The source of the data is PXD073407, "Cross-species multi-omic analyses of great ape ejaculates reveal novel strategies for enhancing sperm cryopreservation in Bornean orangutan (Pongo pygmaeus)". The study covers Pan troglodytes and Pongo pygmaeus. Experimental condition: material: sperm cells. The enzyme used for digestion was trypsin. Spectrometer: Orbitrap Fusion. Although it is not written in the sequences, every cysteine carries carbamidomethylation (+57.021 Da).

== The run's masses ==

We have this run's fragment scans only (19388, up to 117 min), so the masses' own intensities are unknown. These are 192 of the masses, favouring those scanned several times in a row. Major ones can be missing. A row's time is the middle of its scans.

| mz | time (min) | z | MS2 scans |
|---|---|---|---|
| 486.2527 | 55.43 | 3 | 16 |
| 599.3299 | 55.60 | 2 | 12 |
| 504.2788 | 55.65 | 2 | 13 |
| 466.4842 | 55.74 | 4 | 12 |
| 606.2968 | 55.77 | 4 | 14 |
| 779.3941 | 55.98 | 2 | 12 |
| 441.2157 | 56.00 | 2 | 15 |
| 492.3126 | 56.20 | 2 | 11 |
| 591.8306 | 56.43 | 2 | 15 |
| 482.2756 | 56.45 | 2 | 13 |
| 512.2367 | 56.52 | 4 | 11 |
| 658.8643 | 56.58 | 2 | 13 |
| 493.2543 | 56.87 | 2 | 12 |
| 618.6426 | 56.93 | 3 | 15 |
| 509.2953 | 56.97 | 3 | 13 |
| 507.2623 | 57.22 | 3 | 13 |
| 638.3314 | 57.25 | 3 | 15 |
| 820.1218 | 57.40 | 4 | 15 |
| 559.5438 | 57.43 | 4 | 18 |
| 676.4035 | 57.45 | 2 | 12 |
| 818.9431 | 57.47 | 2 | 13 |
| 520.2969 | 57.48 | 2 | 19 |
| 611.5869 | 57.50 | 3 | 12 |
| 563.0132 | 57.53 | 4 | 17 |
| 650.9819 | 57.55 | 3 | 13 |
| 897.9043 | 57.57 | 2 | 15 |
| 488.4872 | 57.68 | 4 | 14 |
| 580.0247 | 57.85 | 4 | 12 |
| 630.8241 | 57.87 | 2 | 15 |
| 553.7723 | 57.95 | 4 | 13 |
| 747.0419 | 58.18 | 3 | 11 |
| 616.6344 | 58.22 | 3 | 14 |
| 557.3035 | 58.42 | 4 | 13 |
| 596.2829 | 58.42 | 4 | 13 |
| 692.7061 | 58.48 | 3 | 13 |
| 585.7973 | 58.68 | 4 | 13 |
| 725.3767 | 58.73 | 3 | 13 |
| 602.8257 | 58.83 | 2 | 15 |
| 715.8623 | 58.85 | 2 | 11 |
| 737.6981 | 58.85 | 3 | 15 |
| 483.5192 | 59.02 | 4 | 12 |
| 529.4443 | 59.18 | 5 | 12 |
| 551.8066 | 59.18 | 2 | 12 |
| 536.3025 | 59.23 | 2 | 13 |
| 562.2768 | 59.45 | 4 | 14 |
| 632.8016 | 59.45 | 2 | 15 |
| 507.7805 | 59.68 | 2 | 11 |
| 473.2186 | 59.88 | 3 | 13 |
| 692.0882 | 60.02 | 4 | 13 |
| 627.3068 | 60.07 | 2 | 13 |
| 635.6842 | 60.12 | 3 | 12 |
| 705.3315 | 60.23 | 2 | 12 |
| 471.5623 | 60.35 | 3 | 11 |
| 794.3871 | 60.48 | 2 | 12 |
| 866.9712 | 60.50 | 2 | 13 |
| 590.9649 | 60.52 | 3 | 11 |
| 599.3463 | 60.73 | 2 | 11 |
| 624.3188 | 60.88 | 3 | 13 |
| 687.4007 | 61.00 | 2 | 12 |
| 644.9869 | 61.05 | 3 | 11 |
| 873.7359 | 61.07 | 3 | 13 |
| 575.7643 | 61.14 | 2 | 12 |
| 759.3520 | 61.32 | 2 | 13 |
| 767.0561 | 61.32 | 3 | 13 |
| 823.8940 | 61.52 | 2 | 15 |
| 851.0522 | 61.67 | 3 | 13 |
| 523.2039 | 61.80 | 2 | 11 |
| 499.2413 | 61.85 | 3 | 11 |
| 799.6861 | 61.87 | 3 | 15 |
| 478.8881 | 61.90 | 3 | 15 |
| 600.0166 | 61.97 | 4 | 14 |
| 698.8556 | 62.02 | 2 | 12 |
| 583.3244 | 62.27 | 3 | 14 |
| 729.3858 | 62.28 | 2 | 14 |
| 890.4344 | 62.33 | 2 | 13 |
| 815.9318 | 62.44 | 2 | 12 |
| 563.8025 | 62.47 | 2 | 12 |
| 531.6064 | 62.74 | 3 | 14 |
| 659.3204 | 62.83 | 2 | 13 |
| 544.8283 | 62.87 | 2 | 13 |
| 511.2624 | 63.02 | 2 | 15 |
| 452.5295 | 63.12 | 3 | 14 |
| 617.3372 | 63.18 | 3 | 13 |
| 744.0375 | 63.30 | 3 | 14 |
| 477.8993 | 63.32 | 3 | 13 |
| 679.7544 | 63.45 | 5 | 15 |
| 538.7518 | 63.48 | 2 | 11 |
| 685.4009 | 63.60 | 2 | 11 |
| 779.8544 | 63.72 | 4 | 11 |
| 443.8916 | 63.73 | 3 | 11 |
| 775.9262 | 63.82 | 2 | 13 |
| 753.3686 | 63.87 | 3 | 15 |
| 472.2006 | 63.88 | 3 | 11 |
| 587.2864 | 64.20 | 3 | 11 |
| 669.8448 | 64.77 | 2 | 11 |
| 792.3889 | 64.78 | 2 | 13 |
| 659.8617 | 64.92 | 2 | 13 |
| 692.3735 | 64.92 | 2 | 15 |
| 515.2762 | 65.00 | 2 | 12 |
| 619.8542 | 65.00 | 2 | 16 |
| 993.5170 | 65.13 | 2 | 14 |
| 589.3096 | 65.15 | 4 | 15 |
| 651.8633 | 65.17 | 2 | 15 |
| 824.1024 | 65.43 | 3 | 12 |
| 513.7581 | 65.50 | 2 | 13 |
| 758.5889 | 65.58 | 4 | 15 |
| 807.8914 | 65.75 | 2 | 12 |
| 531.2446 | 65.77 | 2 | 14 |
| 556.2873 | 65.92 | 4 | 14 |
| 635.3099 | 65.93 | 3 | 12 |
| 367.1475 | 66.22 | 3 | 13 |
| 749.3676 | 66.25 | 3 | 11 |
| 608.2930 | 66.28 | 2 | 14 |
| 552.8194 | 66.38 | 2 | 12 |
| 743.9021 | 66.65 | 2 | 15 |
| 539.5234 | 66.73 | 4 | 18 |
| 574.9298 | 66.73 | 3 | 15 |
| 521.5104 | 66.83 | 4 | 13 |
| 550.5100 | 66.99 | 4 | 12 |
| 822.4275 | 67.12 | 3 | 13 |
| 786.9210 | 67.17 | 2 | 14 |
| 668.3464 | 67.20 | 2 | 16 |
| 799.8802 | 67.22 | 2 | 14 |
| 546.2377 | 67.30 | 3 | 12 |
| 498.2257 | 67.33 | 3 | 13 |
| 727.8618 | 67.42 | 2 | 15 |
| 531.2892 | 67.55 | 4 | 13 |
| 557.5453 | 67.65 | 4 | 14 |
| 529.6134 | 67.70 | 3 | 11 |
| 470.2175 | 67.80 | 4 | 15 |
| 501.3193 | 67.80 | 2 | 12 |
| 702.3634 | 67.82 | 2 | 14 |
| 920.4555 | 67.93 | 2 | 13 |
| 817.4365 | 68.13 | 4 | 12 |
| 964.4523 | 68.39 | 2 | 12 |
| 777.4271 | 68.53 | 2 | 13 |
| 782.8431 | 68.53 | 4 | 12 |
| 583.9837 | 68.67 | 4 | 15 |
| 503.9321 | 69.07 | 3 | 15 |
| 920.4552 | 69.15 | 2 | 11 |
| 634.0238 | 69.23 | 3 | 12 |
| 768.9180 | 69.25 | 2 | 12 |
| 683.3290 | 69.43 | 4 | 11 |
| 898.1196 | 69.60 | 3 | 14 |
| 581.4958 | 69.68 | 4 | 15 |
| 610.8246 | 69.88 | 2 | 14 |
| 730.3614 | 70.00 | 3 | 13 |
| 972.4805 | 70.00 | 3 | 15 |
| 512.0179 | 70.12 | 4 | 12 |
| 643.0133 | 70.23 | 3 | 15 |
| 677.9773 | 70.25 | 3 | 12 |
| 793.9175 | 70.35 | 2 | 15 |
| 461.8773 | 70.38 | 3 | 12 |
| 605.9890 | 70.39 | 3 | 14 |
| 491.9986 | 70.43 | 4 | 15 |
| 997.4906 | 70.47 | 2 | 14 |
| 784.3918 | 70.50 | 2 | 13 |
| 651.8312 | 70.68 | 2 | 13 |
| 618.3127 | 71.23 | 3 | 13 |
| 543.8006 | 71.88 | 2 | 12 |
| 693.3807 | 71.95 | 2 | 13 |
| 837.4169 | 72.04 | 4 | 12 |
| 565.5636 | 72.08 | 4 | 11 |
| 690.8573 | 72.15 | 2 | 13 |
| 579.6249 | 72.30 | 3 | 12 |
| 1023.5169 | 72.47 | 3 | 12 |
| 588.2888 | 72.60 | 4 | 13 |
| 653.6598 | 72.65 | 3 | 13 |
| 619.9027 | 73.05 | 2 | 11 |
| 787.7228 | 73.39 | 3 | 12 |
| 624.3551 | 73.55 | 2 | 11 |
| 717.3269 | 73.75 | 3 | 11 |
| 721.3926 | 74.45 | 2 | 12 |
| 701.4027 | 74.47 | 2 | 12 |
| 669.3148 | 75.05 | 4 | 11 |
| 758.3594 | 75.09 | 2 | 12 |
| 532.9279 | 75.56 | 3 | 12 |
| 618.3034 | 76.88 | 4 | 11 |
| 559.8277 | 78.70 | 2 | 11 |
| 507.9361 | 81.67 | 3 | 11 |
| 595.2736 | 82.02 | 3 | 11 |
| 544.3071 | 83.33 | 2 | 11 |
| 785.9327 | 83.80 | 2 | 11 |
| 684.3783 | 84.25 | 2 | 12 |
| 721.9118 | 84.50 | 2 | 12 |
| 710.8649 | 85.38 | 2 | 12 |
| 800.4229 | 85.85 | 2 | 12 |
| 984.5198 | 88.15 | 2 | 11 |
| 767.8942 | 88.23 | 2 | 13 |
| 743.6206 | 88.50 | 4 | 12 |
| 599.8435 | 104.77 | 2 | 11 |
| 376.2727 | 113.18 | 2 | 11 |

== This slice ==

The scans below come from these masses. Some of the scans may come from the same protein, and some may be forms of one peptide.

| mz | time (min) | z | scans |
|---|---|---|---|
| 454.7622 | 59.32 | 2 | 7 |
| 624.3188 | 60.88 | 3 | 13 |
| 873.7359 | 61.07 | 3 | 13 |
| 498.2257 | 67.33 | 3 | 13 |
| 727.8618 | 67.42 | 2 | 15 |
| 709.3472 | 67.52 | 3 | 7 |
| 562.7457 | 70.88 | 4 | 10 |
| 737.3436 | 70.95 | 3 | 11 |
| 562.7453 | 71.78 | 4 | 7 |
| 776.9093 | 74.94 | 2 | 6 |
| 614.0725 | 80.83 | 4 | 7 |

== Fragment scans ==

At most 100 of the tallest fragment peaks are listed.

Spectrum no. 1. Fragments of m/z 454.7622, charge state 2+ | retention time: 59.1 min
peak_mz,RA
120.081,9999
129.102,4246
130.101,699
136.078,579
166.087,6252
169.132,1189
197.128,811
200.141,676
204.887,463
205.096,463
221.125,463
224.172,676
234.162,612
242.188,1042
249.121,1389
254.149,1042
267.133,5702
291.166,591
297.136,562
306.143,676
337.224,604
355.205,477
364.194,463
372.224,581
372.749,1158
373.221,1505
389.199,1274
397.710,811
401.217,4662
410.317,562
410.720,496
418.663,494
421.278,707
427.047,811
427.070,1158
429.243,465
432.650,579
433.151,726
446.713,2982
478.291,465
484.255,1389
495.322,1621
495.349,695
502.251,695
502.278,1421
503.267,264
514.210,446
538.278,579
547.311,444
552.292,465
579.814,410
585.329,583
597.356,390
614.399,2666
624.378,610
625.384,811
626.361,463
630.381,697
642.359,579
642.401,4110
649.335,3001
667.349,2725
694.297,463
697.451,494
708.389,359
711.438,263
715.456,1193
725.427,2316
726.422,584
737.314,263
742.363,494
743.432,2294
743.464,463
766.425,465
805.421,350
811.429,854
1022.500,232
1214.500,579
Possible identities:
  KLPVGFTF - fairly confident
Source protein: hexokinase (HK1, H2Q206)
Fragment assignments: 120.081 imm F; 166.087 y1+; 169.132 int. PV-CO; 197.128 int. PV; 205.096 int. GF; 224.172 b2-H2O+; 242.188 b2+; 249.121 y2-H2O+; 254.149 int. PVG; 267.133 y2+; 306.143 int. GFT; 372.224 b7++; 401.217 int. PVGF; 421.278 b4-NH3+; 495.322 b5+; 552.292 y5-H2O+; 614.399 a6+; 624.378 b6-H2O+; 642.401 b6+; 649.335 y6-H2O+; 667.349 y6+; 715.456 a7+; 725.427 b7-H2O+; 726.422 b7-NH3+; 743.432 b7+

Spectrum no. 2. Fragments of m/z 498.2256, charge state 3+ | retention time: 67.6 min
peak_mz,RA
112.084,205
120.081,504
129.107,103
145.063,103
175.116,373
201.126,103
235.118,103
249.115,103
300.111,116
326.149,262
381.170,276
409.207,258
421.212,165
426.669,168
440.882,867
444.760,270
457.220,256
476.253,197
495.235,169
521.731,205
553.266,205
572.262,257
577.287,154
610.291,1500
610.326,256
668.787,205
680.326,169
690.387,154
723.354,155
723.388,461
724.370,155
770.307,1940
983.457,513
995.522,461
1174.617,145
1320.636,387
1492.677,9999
Possible identities:
  GDFIALDLGGSSFR + a potassium ion in place of a proton (+37.956 Da) (site open) - tentative
Source protein: hexokinase (HK1, H2Q206), if the peptide is right
Fragment assignments: 120.081 imm F; 145.063 a2+; 175.116 y1+; 440.882 y12+++; 495.235 y9++; 521.731 y10-H2O++; 553.266 y5+; 610.291 y6+; 723.388 y7+; 770.307 b7+; 1320.636 y12+; 1492.677 precursor+

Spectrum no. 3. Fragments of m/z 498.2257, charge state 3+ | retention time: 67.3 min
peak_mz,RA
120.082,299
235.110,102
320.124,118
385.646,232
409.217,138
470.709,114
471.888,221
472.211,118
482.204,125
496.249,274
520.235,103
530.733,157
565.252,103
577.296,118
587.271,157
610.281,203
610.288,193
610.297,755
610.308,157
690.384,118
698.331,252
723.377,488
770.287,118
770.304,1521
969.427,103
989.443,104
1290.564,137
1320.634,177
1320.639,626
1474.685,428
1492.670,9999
Possible identities:
  GDFIALDLGGSSFR and a calcium ion in place of two protons (+37.947 Da), position not fixed by the fragments - fairly confident
Source protein: hexokinase (HK1, H2Q206)
Fragment assignments: 120.082 imm F; 320.124 b3+; 409.217 y3+; 496.249 y4+; 530.733 y10++; 610.297 y6+; 723.377 y7+; 770.304 b7+; 989.443 y9+; 1320.634 y12+; 1492.670 precursor+

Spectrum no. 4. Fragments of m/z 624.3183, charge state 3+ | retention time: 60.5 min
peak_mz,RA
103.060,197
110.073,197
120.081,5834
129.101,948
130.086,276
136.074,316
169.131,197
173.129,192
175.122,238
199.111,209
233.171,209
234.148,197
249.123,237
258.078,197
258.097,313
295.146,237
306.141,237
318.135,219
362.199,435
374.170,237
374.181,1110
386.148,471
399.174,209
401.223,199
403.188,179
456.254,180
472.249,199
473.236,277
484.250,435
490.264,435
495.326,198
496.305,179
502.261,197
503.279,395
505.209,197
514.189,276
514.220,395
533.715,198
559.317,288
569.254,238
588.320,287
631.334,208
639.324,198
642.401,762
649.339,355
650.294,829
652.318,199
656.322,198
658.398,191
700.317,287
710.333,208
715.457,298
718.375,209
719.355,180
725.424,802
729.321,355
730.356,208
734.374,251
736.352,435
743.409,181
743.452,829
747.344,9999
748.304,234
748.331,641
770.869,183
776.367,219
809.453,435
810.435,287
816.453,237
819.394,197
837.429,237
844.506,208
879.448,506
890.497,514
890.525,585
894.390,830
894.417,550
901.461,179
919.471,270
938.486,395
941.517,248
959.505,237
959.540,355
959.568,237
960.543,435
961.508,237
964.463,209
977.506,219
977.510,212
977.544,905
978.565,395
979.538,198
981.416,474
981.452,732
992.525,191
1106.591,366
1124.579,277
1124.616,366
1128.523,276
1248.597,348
Relative to scan 1, this peptide measures about 962.42 Da heavier. Shared peaks include scan 1's b5+ and b6+. Moved by the same mass: that scan's y1+ to 1128.523 (y9+ here).
Possible identities:
  KLPVGFTFSFPCQQSK - confident
Source protein: hexokinase (HK1, H2Q206)
Fragment assignments: 120.081 imm F; 130.086 y1-NH3+; 234.148 y2+; 249.123 int. FT; 362.199 y3+; 374.181 y6++; 386.148 int. PCQ; 401.223 int. PVGF; 472.249 y4-H2O+; 473.236 y4-NH3+; 490.264 y4+; 495.326 b5+; 642.401 b6+; 649.339 int. PVGFTF; 650.294 y5+; 715.457 a7+; 725.424 b7-H2O+; 729.321 y6-H2O+; 743.452 b7+; 747.344 y6+; 890.525 b8+; 894.417 y7+; 959.540 b9-H2O+; 977.544 b9+; 981.452 y8+; 1106.591 b10-H2O+; 1124.616 b10+; 1128.523 y9+

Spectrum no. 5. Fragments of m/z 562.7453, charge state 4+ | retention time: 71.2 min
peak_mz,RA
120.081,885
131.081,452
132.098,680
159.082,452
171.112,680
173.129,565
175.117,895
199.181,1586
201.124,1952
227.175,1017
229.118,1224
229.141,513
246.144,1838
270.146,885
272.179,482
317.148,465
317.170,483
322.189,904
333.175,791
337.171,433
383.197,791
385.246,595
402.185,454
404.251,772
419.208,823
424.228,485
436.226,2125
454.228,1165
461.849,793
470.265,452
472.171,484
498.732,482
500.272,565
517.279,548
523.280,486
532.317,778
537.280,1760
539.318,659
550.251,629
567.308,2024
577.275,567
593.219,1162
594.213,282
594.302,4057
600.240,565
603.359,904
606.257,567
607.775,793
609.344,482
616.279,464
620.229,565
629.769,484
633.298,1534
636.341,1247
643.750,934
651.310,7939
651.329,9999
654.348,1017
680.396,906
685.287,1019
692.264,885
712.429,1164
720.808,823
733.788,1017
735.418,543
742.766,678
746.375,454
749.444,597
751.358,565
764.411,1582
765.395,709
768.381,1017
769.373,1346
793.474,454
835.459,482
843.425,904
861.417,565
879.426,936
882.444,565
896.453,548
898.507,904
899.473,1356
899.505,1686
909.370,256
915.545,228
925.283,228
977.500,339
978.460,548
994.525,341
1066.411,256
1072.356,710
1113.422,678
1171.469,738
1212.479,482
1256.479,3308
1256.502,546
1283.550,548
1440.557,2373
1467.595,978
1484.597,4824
Possible identities:
  TPDGTENGDFLALDLGGTNFR with a calcium ion in place of two protons (+37.947 Da); the site is not settled - fairly confident
Source protein: hexokinase (HK1, H2Q206)
Fragment assignments: 120.081 imm F; 171.112 a2+; 175.117 y1+; 322.189 y2+; 419.208 y3-NH3+; 436.226 y3+; 523.280 y10-H2O++; 537.280 y4+; 577.275 y5-NH3+; 594.302 y5+; 633.298 y6-H2O+; 651.329 y6+; 764.411 y7+; 861.417 y8-H2O+; 879.426 y8+; 925.283 b9+; 1072.356 b10+; 1256.479 b12+; 1484.597 b14+

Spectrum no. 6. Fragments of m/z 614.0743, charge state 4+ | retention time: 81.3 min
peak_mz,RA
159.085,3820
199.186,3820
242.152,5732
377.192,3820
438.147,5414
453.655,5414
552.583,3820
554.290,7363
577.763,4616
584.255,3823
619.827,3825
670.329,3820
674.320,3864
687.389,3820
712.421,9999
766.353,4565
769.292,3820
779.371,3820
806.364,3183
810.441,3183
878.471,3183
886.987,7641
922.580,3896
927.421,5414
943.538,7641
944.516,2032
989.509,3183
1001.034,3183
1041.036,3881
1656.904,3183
Possible identities:
  LQNPDLDSEALLALPLPQLVQK, carrying a potassium ion in place of a proton (+37.956 Da) at an undetermined site - tentative
Source protein: Fatty-acid amide hydrolase 1 (FAAH, A0A6D2WEJ9), if the peptide is right
Fragment assignments: 242.152 b2+; 712.421 y6+; 878.471 y16-NH3++; 886.987 y16++; 922.580 y8+; 943.538 y17++; 1001.034 y18++; 1041.036 y19-NH3++

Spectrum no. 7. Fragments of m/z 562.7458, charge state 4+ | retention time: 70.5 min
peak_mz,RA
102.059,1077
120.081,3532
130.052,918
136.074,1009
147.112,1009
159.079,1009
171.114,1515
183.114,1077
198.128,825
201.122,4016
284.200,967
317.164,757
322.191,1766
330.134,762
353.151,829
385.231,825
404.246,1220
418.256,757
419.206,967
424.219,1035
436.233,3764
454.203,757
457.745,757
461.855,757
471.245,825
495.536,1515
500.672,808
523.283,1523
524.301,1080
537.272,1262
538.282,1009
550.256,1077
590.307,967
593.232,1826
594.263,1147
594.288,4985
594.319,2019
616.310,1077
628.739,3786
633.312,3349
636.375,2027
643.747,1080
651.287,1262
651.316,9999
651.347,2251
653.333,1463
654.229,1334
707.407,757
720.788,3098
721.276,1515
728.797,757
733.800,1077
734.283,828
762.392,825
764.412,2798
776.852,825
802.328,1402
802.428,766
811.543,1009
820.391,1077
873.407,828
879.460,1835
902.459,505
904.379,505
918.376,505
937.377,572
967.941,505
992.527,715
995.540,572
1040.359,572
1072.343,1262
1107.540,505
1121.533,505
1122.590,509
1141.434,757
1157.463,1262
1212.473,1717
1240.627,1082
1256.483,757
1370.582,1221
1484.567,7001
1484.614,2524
Possible identities:
  TPDGTENGDFLALDLGGTNFR with a calcium ion in place of two protons (+37.947 Da); the site is not settled - tentative
Source protein: hexokinase (HK1, H2Q206), if the peptide is right
Fragment assignments: 120.081 imm F; 171.114 a2+; 317.164 y6-H2O++; 322.191 y2+; 353.151 b4-H2O+; 419.206 y3-NH3+; 436.233 y3+; 454.203 b5-H2O+; 523.283 y10-H2O++; 537.272 y4+; 594.288 y5+; 633.312 y6-H2O+; 651.316 y6+; 764.412 y7+; 967.941 y18++; 992.527 y9+; 1072.343 b10+; 1256.483 b12+; 1484.567 b14+

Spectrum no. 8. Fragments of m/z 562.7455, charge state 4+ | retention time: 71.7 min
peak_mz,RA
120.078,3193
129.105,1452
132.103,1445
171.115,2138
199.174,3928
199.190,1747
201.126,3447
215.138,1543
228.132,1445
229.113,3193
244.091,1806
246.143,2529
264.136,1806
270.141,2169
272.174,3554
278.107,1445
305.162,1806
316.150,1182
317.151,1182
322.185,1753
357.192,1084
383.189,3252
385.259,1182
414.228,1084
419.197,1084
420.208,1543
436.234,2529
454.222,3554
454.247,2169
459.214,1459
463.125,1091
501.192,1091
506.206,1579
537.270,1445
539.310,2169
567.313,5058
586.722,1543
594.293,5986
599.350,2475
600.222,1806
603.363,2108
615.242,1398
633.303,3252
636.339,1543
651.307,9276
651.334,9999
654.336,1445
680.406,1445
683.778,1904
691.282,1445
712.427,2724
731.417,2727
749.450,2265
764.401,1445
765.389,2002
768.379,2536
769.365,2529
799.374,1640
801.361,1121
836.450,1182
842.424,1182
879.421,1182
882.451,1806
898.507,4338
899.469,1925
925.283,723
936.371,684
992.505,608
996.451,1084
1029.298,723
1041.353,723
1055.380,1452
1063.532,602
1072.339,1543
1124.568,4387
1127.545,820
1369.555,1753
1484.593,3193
The same precursor as scan 5 and at about the same time. Shared peaks include scan 5's b10+, b14+, y2+, y3+, y4+, y5+, y7+ and y8+.
Possible identities:
  TPDGTENGDFLALDLGGTNFR, carrying a calcium ion in place of two protons (+37.947 Da) at an undetermined site - fairly confident
Source protein: hexokinase (HK1, H2Q206)
Fragment assignments: 120.078 imm F; 171.115 a2+; 228.132 int. LGG; 305.162 y2-NH3+; 317.151 y6-H2O++; 322.185 y2+; 419.197 y3-NH3+; 436.234 y3+; 537.270 y4+; 594.293 y5+; 633.303 y6-H2O+; 651.307 y6+; 764.401 y7+; 879.421 y8+; 925.283 b9+; 992.505 y9+; 1063.532 y10+; 1072.339 b10+; 1369.555 b13+; 1484.593 b14+

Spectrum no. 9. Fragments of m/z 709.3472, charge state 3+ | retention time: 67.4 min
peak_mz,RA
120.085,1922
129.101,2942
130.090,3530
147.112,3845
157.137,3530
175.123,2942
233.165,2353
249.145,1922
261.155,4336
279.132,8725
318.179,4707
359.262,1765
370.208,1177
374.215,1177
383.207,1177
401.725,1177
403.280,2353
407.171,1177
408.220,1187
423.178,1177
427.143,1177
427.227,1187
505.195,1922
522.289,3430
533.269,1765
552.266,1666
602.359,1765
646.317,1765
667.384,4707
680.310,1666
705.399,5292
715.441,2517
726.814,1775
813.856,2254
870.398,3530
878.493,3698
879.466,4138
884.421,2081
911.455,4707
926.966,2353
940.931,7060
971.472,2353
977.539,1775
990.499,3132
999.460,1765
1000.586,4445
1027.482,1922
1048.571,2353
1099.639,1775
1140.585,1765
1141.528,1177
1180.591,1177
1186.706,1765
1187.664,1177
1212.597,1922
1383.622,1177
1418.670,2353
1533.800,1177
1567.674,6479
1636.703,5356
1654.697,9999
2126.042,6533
Possible identities:
  AILQQLGLNSTCDDSILVK + a calcium ion in place of two protons (+37.947 Da) (site open) - doubtful
Source protein: hexokinase (HK1, H2Q206), if the peptide is right
Fragment assignments: 129.101 y1-H2O+; 147.112 y1+; 157.137 a2+; 359.262 y3+; 971.472 y17++; 1567.674 b14+; 1636.703 b15-H2O+; 1654.697 b15+; 2126.042 precursor+

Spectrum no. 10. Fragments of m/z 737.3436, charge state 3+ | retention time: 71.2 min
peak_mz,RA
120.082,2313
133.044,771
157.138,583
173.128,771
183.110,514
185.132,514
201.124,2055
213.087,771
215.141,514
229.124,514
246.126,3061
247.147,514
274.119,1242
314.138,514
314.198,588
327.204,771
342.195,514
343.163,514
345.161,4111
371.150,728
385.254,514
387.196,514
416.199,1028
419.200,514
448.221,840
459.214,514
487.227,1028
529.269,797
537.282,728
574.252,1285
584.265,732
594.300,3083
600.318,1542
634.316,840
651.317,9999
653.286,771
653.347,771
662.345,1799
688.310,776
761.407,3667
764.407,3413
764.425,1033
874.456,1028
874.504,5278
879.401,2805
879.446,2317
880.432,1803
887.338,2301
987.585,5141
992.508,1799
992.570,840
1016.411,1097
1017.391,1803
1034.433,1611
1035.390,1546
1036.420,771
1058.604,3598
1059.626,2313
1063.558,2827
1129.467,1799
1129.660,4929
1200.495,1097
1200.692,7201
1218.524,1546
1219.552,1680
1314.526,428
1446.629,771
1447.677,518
Compared with scan 5, this peptide measures about 37.94 Da lighter. The peaks in common include scan 5's y4+, y5+, y6+, y7+ and y8+. Moved by the same mass: scan 5's b9+ to 887.338, b12+ to 1218.524, b14+ to 1446.629.
Possible identities:
  TPDGTENGDFLALDLGGTNFR - confident
Source protein: hexokinase (HK1, H2Q206)
Fragment assignments: 120.082 imm F; 314.138 b3+; 343.163 a4+; 371.150 b4+; 419.200 y3-NH3+; 537.282 y4+; 594.300 y5+; 651.317 y6+; 653.347 y12-H2O++; 662.345 y12++; 764.407 y7+; 879.446 y8+; 887.338 b9+; 992.508 y9+; 1016.411 b10-H2O+; 1017.391 b10-NH3+; 1063.558 y10+; 1129.467 b11-H2O+; 1200.495 b12-H2O+; 1218.524 b12+; 1446.629 b14+
Likely interfering peptide: CLAAALIVLTESGR (2+, m/z 737.40): 345.161 b3+; 416.199 b4+; 600.318 b6+; 874.504 y8+; 987.585 y9+; 1129.660 y11+; 1200.692 y12+

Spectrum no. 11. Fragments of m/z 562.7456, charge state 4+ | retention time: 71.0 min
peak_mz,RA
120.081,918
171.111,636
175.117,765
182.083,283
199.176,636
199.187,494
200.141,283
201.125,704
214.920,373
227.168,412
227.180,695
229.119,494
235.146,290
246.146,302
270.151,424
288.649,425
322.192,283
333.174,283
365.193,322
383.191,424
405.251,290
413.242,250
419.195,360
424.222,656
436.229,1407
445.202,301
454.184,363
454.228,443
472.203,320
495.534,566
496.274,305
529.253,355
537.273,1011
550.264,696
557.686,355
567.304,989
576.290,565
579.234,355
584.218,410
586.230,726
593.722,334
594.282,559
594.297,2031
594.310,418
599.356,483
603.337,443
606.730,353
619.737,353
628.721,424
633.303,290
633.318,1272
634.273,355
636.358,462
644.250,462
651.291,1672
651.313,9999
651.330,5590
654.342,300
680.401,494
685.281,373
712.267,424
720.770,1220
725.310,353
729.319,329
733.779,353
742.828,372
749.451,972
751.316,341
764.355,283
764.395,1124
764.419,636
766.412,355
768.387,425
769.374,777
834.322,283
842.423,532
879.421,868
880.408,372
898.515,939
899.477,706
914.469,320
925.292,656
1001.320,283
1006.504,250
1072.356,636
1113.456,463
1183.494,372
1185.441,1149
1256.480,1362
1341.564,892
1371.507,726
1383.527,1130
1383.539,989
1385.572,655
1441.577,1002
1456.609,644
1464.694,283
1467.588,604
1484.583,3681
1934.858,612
The same precursor as scan 8. A modification may sit on another residue here, which would move the fragments between the two sites. Recurring here: that scan's b14+, y2+, y3+, y4+, y5+, y6+, y7+ and y8+.
Possible identities:
  TPDGTENGDFLALDLGGTNFR + a calcium ion in place of two protons (+37.947 Da) (site open) - fairly confident
Source protein: hexokinase (HK1, H2Q206)
Fragment assignments: 120.081 imm F; 171.111 a2+; 175.117 y1+; 288.649 y5-H2O++; 322.192 y2+; 413.242 int. LALD; 436.229 y3+; 472.203 b5+; 537.273 y4+; 576.290 y5-H2O+; 594.297 y5+; 633.303 y6-H2O+; 651.313 y6+; 764.395 y7+; 879.421 y8+; 925.292 b9+; 1072.356 b10+; 1185.441 b11+; 1256.480 b12+; 1467.588 b14-NH3+; 1484.583 b14+; 1934.858 y18+

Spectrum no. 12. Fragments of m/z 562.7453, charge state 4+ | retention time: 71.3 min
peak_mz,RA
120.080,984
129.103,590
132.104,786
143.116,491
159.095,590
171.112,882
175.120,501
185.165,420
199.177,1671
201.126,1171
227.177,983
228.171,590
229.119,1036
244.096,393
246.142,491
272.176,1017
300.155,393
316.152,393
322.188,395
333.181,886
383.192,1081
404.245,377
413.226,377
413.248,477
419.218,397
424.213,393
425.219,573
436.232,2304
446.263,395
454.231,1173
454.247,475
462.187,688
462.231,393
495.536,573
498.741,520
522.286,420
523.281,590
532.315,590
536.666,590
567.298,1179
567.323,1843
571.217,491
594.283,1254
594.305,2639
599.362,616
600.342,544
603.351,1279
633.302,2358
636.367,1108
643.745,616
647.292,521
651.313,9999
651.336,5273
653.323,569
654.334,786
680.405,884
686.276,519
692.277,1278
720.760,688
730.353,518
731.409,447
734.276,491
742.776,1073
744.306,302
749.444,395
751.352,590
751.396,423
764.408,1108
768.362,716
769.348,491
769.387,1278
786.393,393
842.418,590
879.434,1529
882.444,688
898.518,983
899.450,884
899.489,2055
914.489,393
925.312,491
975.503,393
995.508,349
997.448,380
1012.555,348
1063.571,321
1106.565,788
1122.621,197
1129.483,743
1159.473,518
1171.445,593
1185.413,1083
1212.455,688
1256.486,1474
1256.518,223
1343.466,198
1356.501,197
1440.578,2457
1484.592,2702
Relative to scan 10, this peptide measures about 37.94 Da heavier. Recurring here: scan 10's y5+, y6+, y7+, y8+ and y10+. Shifted by that mass: that scan's b12+ to 1256.486, b14+ to 1484.592.
Possible identities:
  TPDGTENGDFLALDLGGTNFR with a potassium ion in place of a proton (+37.956 Da) (unlocalised) - fairly confident
Source protein: hexokinase (HK1, H2Q206)
Fragment assignments: 120.080 imm F; 171.112 a2+; 175.120 y1+; 300.155 int. ALD; 322.188 y2+; 436.232 y3+; 523.281 y10-H2O++; 594.305 y5+; 633.302 y6-H2O+; 651.313 y6+; 764.408 y7+; 879.434 y8+; 925.312 b9+; 975.503 y9-NH3+; 1063.571 y10+; 1256.486 b12+; 1484.592 b14+

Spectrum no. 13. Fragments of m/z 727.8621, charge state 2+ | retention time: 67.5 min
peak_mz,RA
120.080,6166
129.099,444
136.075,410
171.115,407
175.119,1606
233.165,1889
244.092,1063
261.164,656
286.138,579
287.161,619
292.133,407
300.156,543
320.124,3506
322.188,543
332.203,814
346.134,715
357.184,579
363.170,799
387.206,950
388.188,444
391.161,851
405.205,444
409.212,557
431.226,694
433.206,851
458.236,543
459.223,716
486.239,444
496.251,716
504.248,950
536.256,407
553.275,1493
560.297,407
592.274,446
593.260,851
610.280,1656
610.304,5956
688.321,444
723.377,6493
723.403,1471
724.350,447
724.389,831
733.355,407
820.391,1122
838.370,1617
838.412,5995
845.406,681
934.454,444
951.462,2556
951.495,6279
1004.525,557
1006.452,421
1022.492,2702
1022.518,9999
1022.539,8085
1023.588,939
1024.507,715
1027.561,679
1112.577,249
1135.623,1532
Compared with scan 3, this peptide measures about 37.95 Da lighter. The peaks in common include scan 3's b3+, y3+, y4+, y6+ and y7+. Moved by the same mass: scan 3's y9+ to 951.495.
Possible identities:
  GDFIALDLGGSSFR - confident
Source protein: hexokinase (HK1, H2Q206)
Fragment assignments: 120.080 imm F; 171.115 int. LG; 175.119 y1+; 286.138 int. DLG; 292.133 a3+; 300.156 int. ALD; 320.124 b3+; 322.188 y2+; 409.212 y3+; 433.206 b4+; 486.239 b5-H2O+; 496.251 y4+; 504.248 b5+; 536.256 y5-NH3+; 553.275 y5+; 592.274 y6-H2O+; 593.260 y6-NH3+; 610.304 y6+; 723.377 y7+; 820.391 y8-H2O+; 838.412 y8+; 934.454 y9-NH3+; 951.495 y9+; 1004.525 y10-H2O+; 1022.518 y10+; 1135.623 y11+

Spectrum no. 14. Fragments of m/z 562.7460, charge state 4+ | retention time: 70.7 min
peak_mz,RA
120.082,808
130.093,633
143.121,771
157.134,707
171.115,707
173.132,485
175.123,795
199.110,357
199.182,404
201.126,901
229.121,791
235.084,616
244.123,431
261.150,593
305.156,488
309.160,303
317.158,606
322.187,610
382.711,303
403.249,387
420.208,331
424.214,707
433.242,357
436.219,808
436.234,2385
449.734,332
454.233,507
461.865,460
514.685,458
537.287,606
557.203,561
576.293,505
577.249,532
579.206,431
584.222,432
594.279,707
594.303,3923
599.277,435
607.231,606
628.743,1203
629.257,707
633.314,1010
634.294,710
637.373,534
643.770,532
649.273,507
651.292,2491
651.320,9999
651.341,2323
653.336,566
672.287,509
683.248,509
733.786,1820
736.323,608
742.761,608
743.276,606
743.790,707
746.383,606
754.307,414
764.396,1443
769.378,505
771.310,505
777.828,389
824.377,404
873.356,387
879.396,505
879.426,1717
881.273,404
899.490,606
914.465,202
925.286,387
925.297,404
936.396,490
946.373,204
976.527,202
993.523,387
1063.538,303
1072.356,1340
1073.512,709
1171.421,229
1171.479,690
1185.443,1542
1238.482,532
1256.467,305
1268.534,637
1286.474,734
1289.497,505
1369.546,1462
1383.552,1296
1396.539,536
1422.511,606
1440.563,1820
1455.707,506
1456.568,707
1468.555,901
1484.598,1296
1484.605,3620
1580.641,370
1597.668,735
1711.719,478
Same precursor as scan 11 and at about the same time. A modification may sit on another residue here, which would move the fragments between the two sites. Recurring here: that scan's b12+, b14+, y2+, y3+, y5+, y6+, y7+ and y8+.
Possible identities:
  TPDGTENGDFLALDLGGTNFR with a calcium ion in place of two protons (+37.947 Da); the site is not settled - fairly confident
Source protein: hexokinase (HK1, H2Q206)
Fragment assignments: 120.082 imm F; 171.115 a2+; 199.110 b2+; 305.156 y2-NH3+; 317.158 y6-H2O++; 322.187 y2+; 382.711 y7++; 436.234 y3+; 537.287 y4+; 576.293 y5-H2O+; 594.303 y5+; 633.314 y6-H2O+; 634.294 y6-NH3+; 651.320 y6+; 746.383 y7-H2O+; 754.307 b8-H2O+; 764.396 y7+; 824.377 y15++; 879.426 y8+; 925.286 b9+; 1063.538 y10+; 1072.356 b10+; 1185.443 b11+; 1238.482 b12-H2O+; 1256.467 b12+; 1369.546 b13+; 1484.598 b14+; 1580.641 b15-NH3+; 1597.668 b15+; 1711.719 b17+

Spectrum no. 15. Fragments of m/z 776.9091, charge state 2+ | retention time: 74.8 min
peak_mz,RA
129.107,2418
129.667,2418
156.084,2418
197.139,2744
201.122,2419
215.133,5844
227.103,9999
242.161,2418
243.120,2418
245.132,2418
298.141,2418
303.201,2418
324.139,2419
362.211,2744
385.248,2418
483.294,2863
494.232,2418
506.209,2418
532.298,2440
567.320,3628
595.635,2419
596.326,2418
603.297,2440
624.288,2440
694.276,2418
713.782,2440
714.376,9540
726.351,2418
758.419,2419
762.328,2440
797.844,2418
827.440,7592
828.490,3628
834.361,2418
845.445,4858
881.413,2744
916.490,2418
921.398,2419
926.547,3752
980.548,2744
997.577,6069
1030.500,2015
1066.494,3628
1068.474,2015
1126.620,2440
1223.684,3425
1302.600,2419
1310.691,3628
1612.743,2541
Possible identities:
  ELSPEAVLFTYVGK - confident
Source protein: Fatty-acid amide hydrolase 1 (FAAH, A0A6D2WEJ9)
Fragment assignments: 298.141 int. PEA; 303.201 y3+; 362.211 int. LFT; 567.320 y5+; 714.376 y6+; 926.547 y8+; 980.548 y9-NH3+; 997.577 y9+; 1126.620 y10+; 1223.684 y11+; 1310.691 y12+

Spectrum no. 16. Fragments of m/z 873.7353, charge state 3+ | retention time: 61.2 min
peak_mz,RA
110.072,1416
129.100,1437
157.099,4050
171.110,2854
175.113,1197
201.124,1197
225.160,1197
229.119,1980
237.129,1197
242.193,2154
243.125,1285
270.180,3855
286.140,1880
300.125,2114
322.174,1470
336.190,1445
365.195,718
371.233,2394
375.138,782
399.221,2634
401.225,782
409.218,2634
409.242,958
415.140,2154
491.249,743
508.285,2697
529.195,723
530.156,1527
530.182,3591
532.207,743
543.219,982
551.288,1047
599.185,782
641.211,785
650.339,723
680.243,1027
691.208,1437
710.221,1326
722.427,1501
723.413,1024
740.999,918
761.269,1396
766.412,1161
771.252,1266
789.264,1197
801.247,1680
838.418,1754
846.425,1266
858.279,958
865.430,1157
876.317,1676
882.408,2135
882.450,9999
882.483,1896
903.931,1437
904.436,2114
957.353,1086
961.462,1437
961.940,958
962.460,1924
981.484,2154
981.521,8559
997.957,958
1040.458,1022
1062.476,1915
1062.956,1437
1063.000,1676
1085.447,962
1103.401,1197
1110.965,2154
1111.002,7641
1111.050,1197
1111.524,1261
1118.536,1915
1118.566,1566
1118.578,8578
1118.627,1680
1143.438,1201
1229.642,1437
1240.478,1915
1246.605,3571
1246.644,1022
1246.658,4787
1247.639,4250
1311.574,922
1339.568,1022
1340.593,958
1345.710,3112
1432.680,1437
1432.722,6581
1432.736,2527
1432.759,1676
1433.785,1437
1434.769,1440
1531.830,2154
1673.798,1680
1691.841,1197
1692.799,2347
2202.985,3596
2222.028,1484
Possible identities:
  LGVEPSDDDCVSVQHVCTIVSFR - confident
Source protein: hexokinase (HK1, H2Q206)
Fragment assignments: 110.072 imm H; 171.110 b2+; 270.180 b3+; 286.140 int. GVE; 365.195 int. VQH; 399.221 b4+; 409.218 y3+; 508.285 y4+; 551.288 y9-NH3++; 722.427 y6+; 766.412 y13++; 846.425 y14++; 865.430 y7-NH3+; 882.450 y7+; 903.931 y15++; 904.436 y15++ isotope; 961.462 y16++; 981.521 y8+; 1062.476 y18++; 1111.002 y19++; 1118.578 y9+; 1246.644 y10+; 1345.710 y11+; 1432.736 y12+; 1531.830 y13+; 1673.798 y14-H2O+; 1691.841 y14+; 2202.985 y19-H2O+

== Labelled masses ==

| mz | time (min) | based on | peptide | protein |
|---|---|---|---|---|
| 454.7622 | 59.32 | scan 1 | KLPVGFTF | HK1 |
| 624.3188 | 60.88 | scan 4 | KLPVGFTFSFPCQQSK | HK1 |
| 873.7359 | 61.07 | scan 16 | LGVEPSDDDCVSVQHVCTIVSFR | HK1 |
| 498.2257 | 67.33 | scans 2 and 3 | GDFIALDLGGSSFR and a calcium ion in place of two protons (+37.947 Da), position not fixed by the fragments | HK1 |
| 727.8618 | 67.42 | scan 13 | GDFIALDLGGSSFR | HK1 |
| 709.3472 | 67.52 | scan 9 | AILQQLGLNSTCDDSILVK, carrying a calcium ion in place of two protons (+37.947 Da) at an undetermined site (only a guess) | HK1, if the peptide is right |
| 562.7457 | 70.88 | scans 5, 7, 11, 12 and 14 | TPDGTENGDFLALDLGGTNFR plus a calcium ion in place of two protons (+37.947 Da), site not determined | HK1 |
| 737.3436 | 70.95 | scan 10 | TPDGTENGDFLALDLGGTNFR | HK1 |
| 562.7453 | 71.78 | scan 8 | TPDGTENGDFLALDLGGTNFR with a calcium ion in place of two protons (+37.947 Da); the site is not settled | HK1 |
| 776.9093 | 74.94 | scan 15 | ELSPEAVLFTYVGK | FAAH |
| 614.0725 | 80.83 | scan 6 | LQNPDLDSEALLALPLPQLVQK, carrying a potassium ion in place of a proton (+37.956 Da) at an undetermined site (only a guess) | FAAH, if the peptide is right |

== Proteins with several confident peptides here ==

- Scans 1, 3, 4, 5, 8, 10, 11, 12, 13, 14 and 16: 5 peptides of hexokinase (HK1, H2Q206). These scans cover residues 82-95, 151-166, 363-385 and 523-543 of its 921 residues. Scans 2, 7 and 9 may belong here too.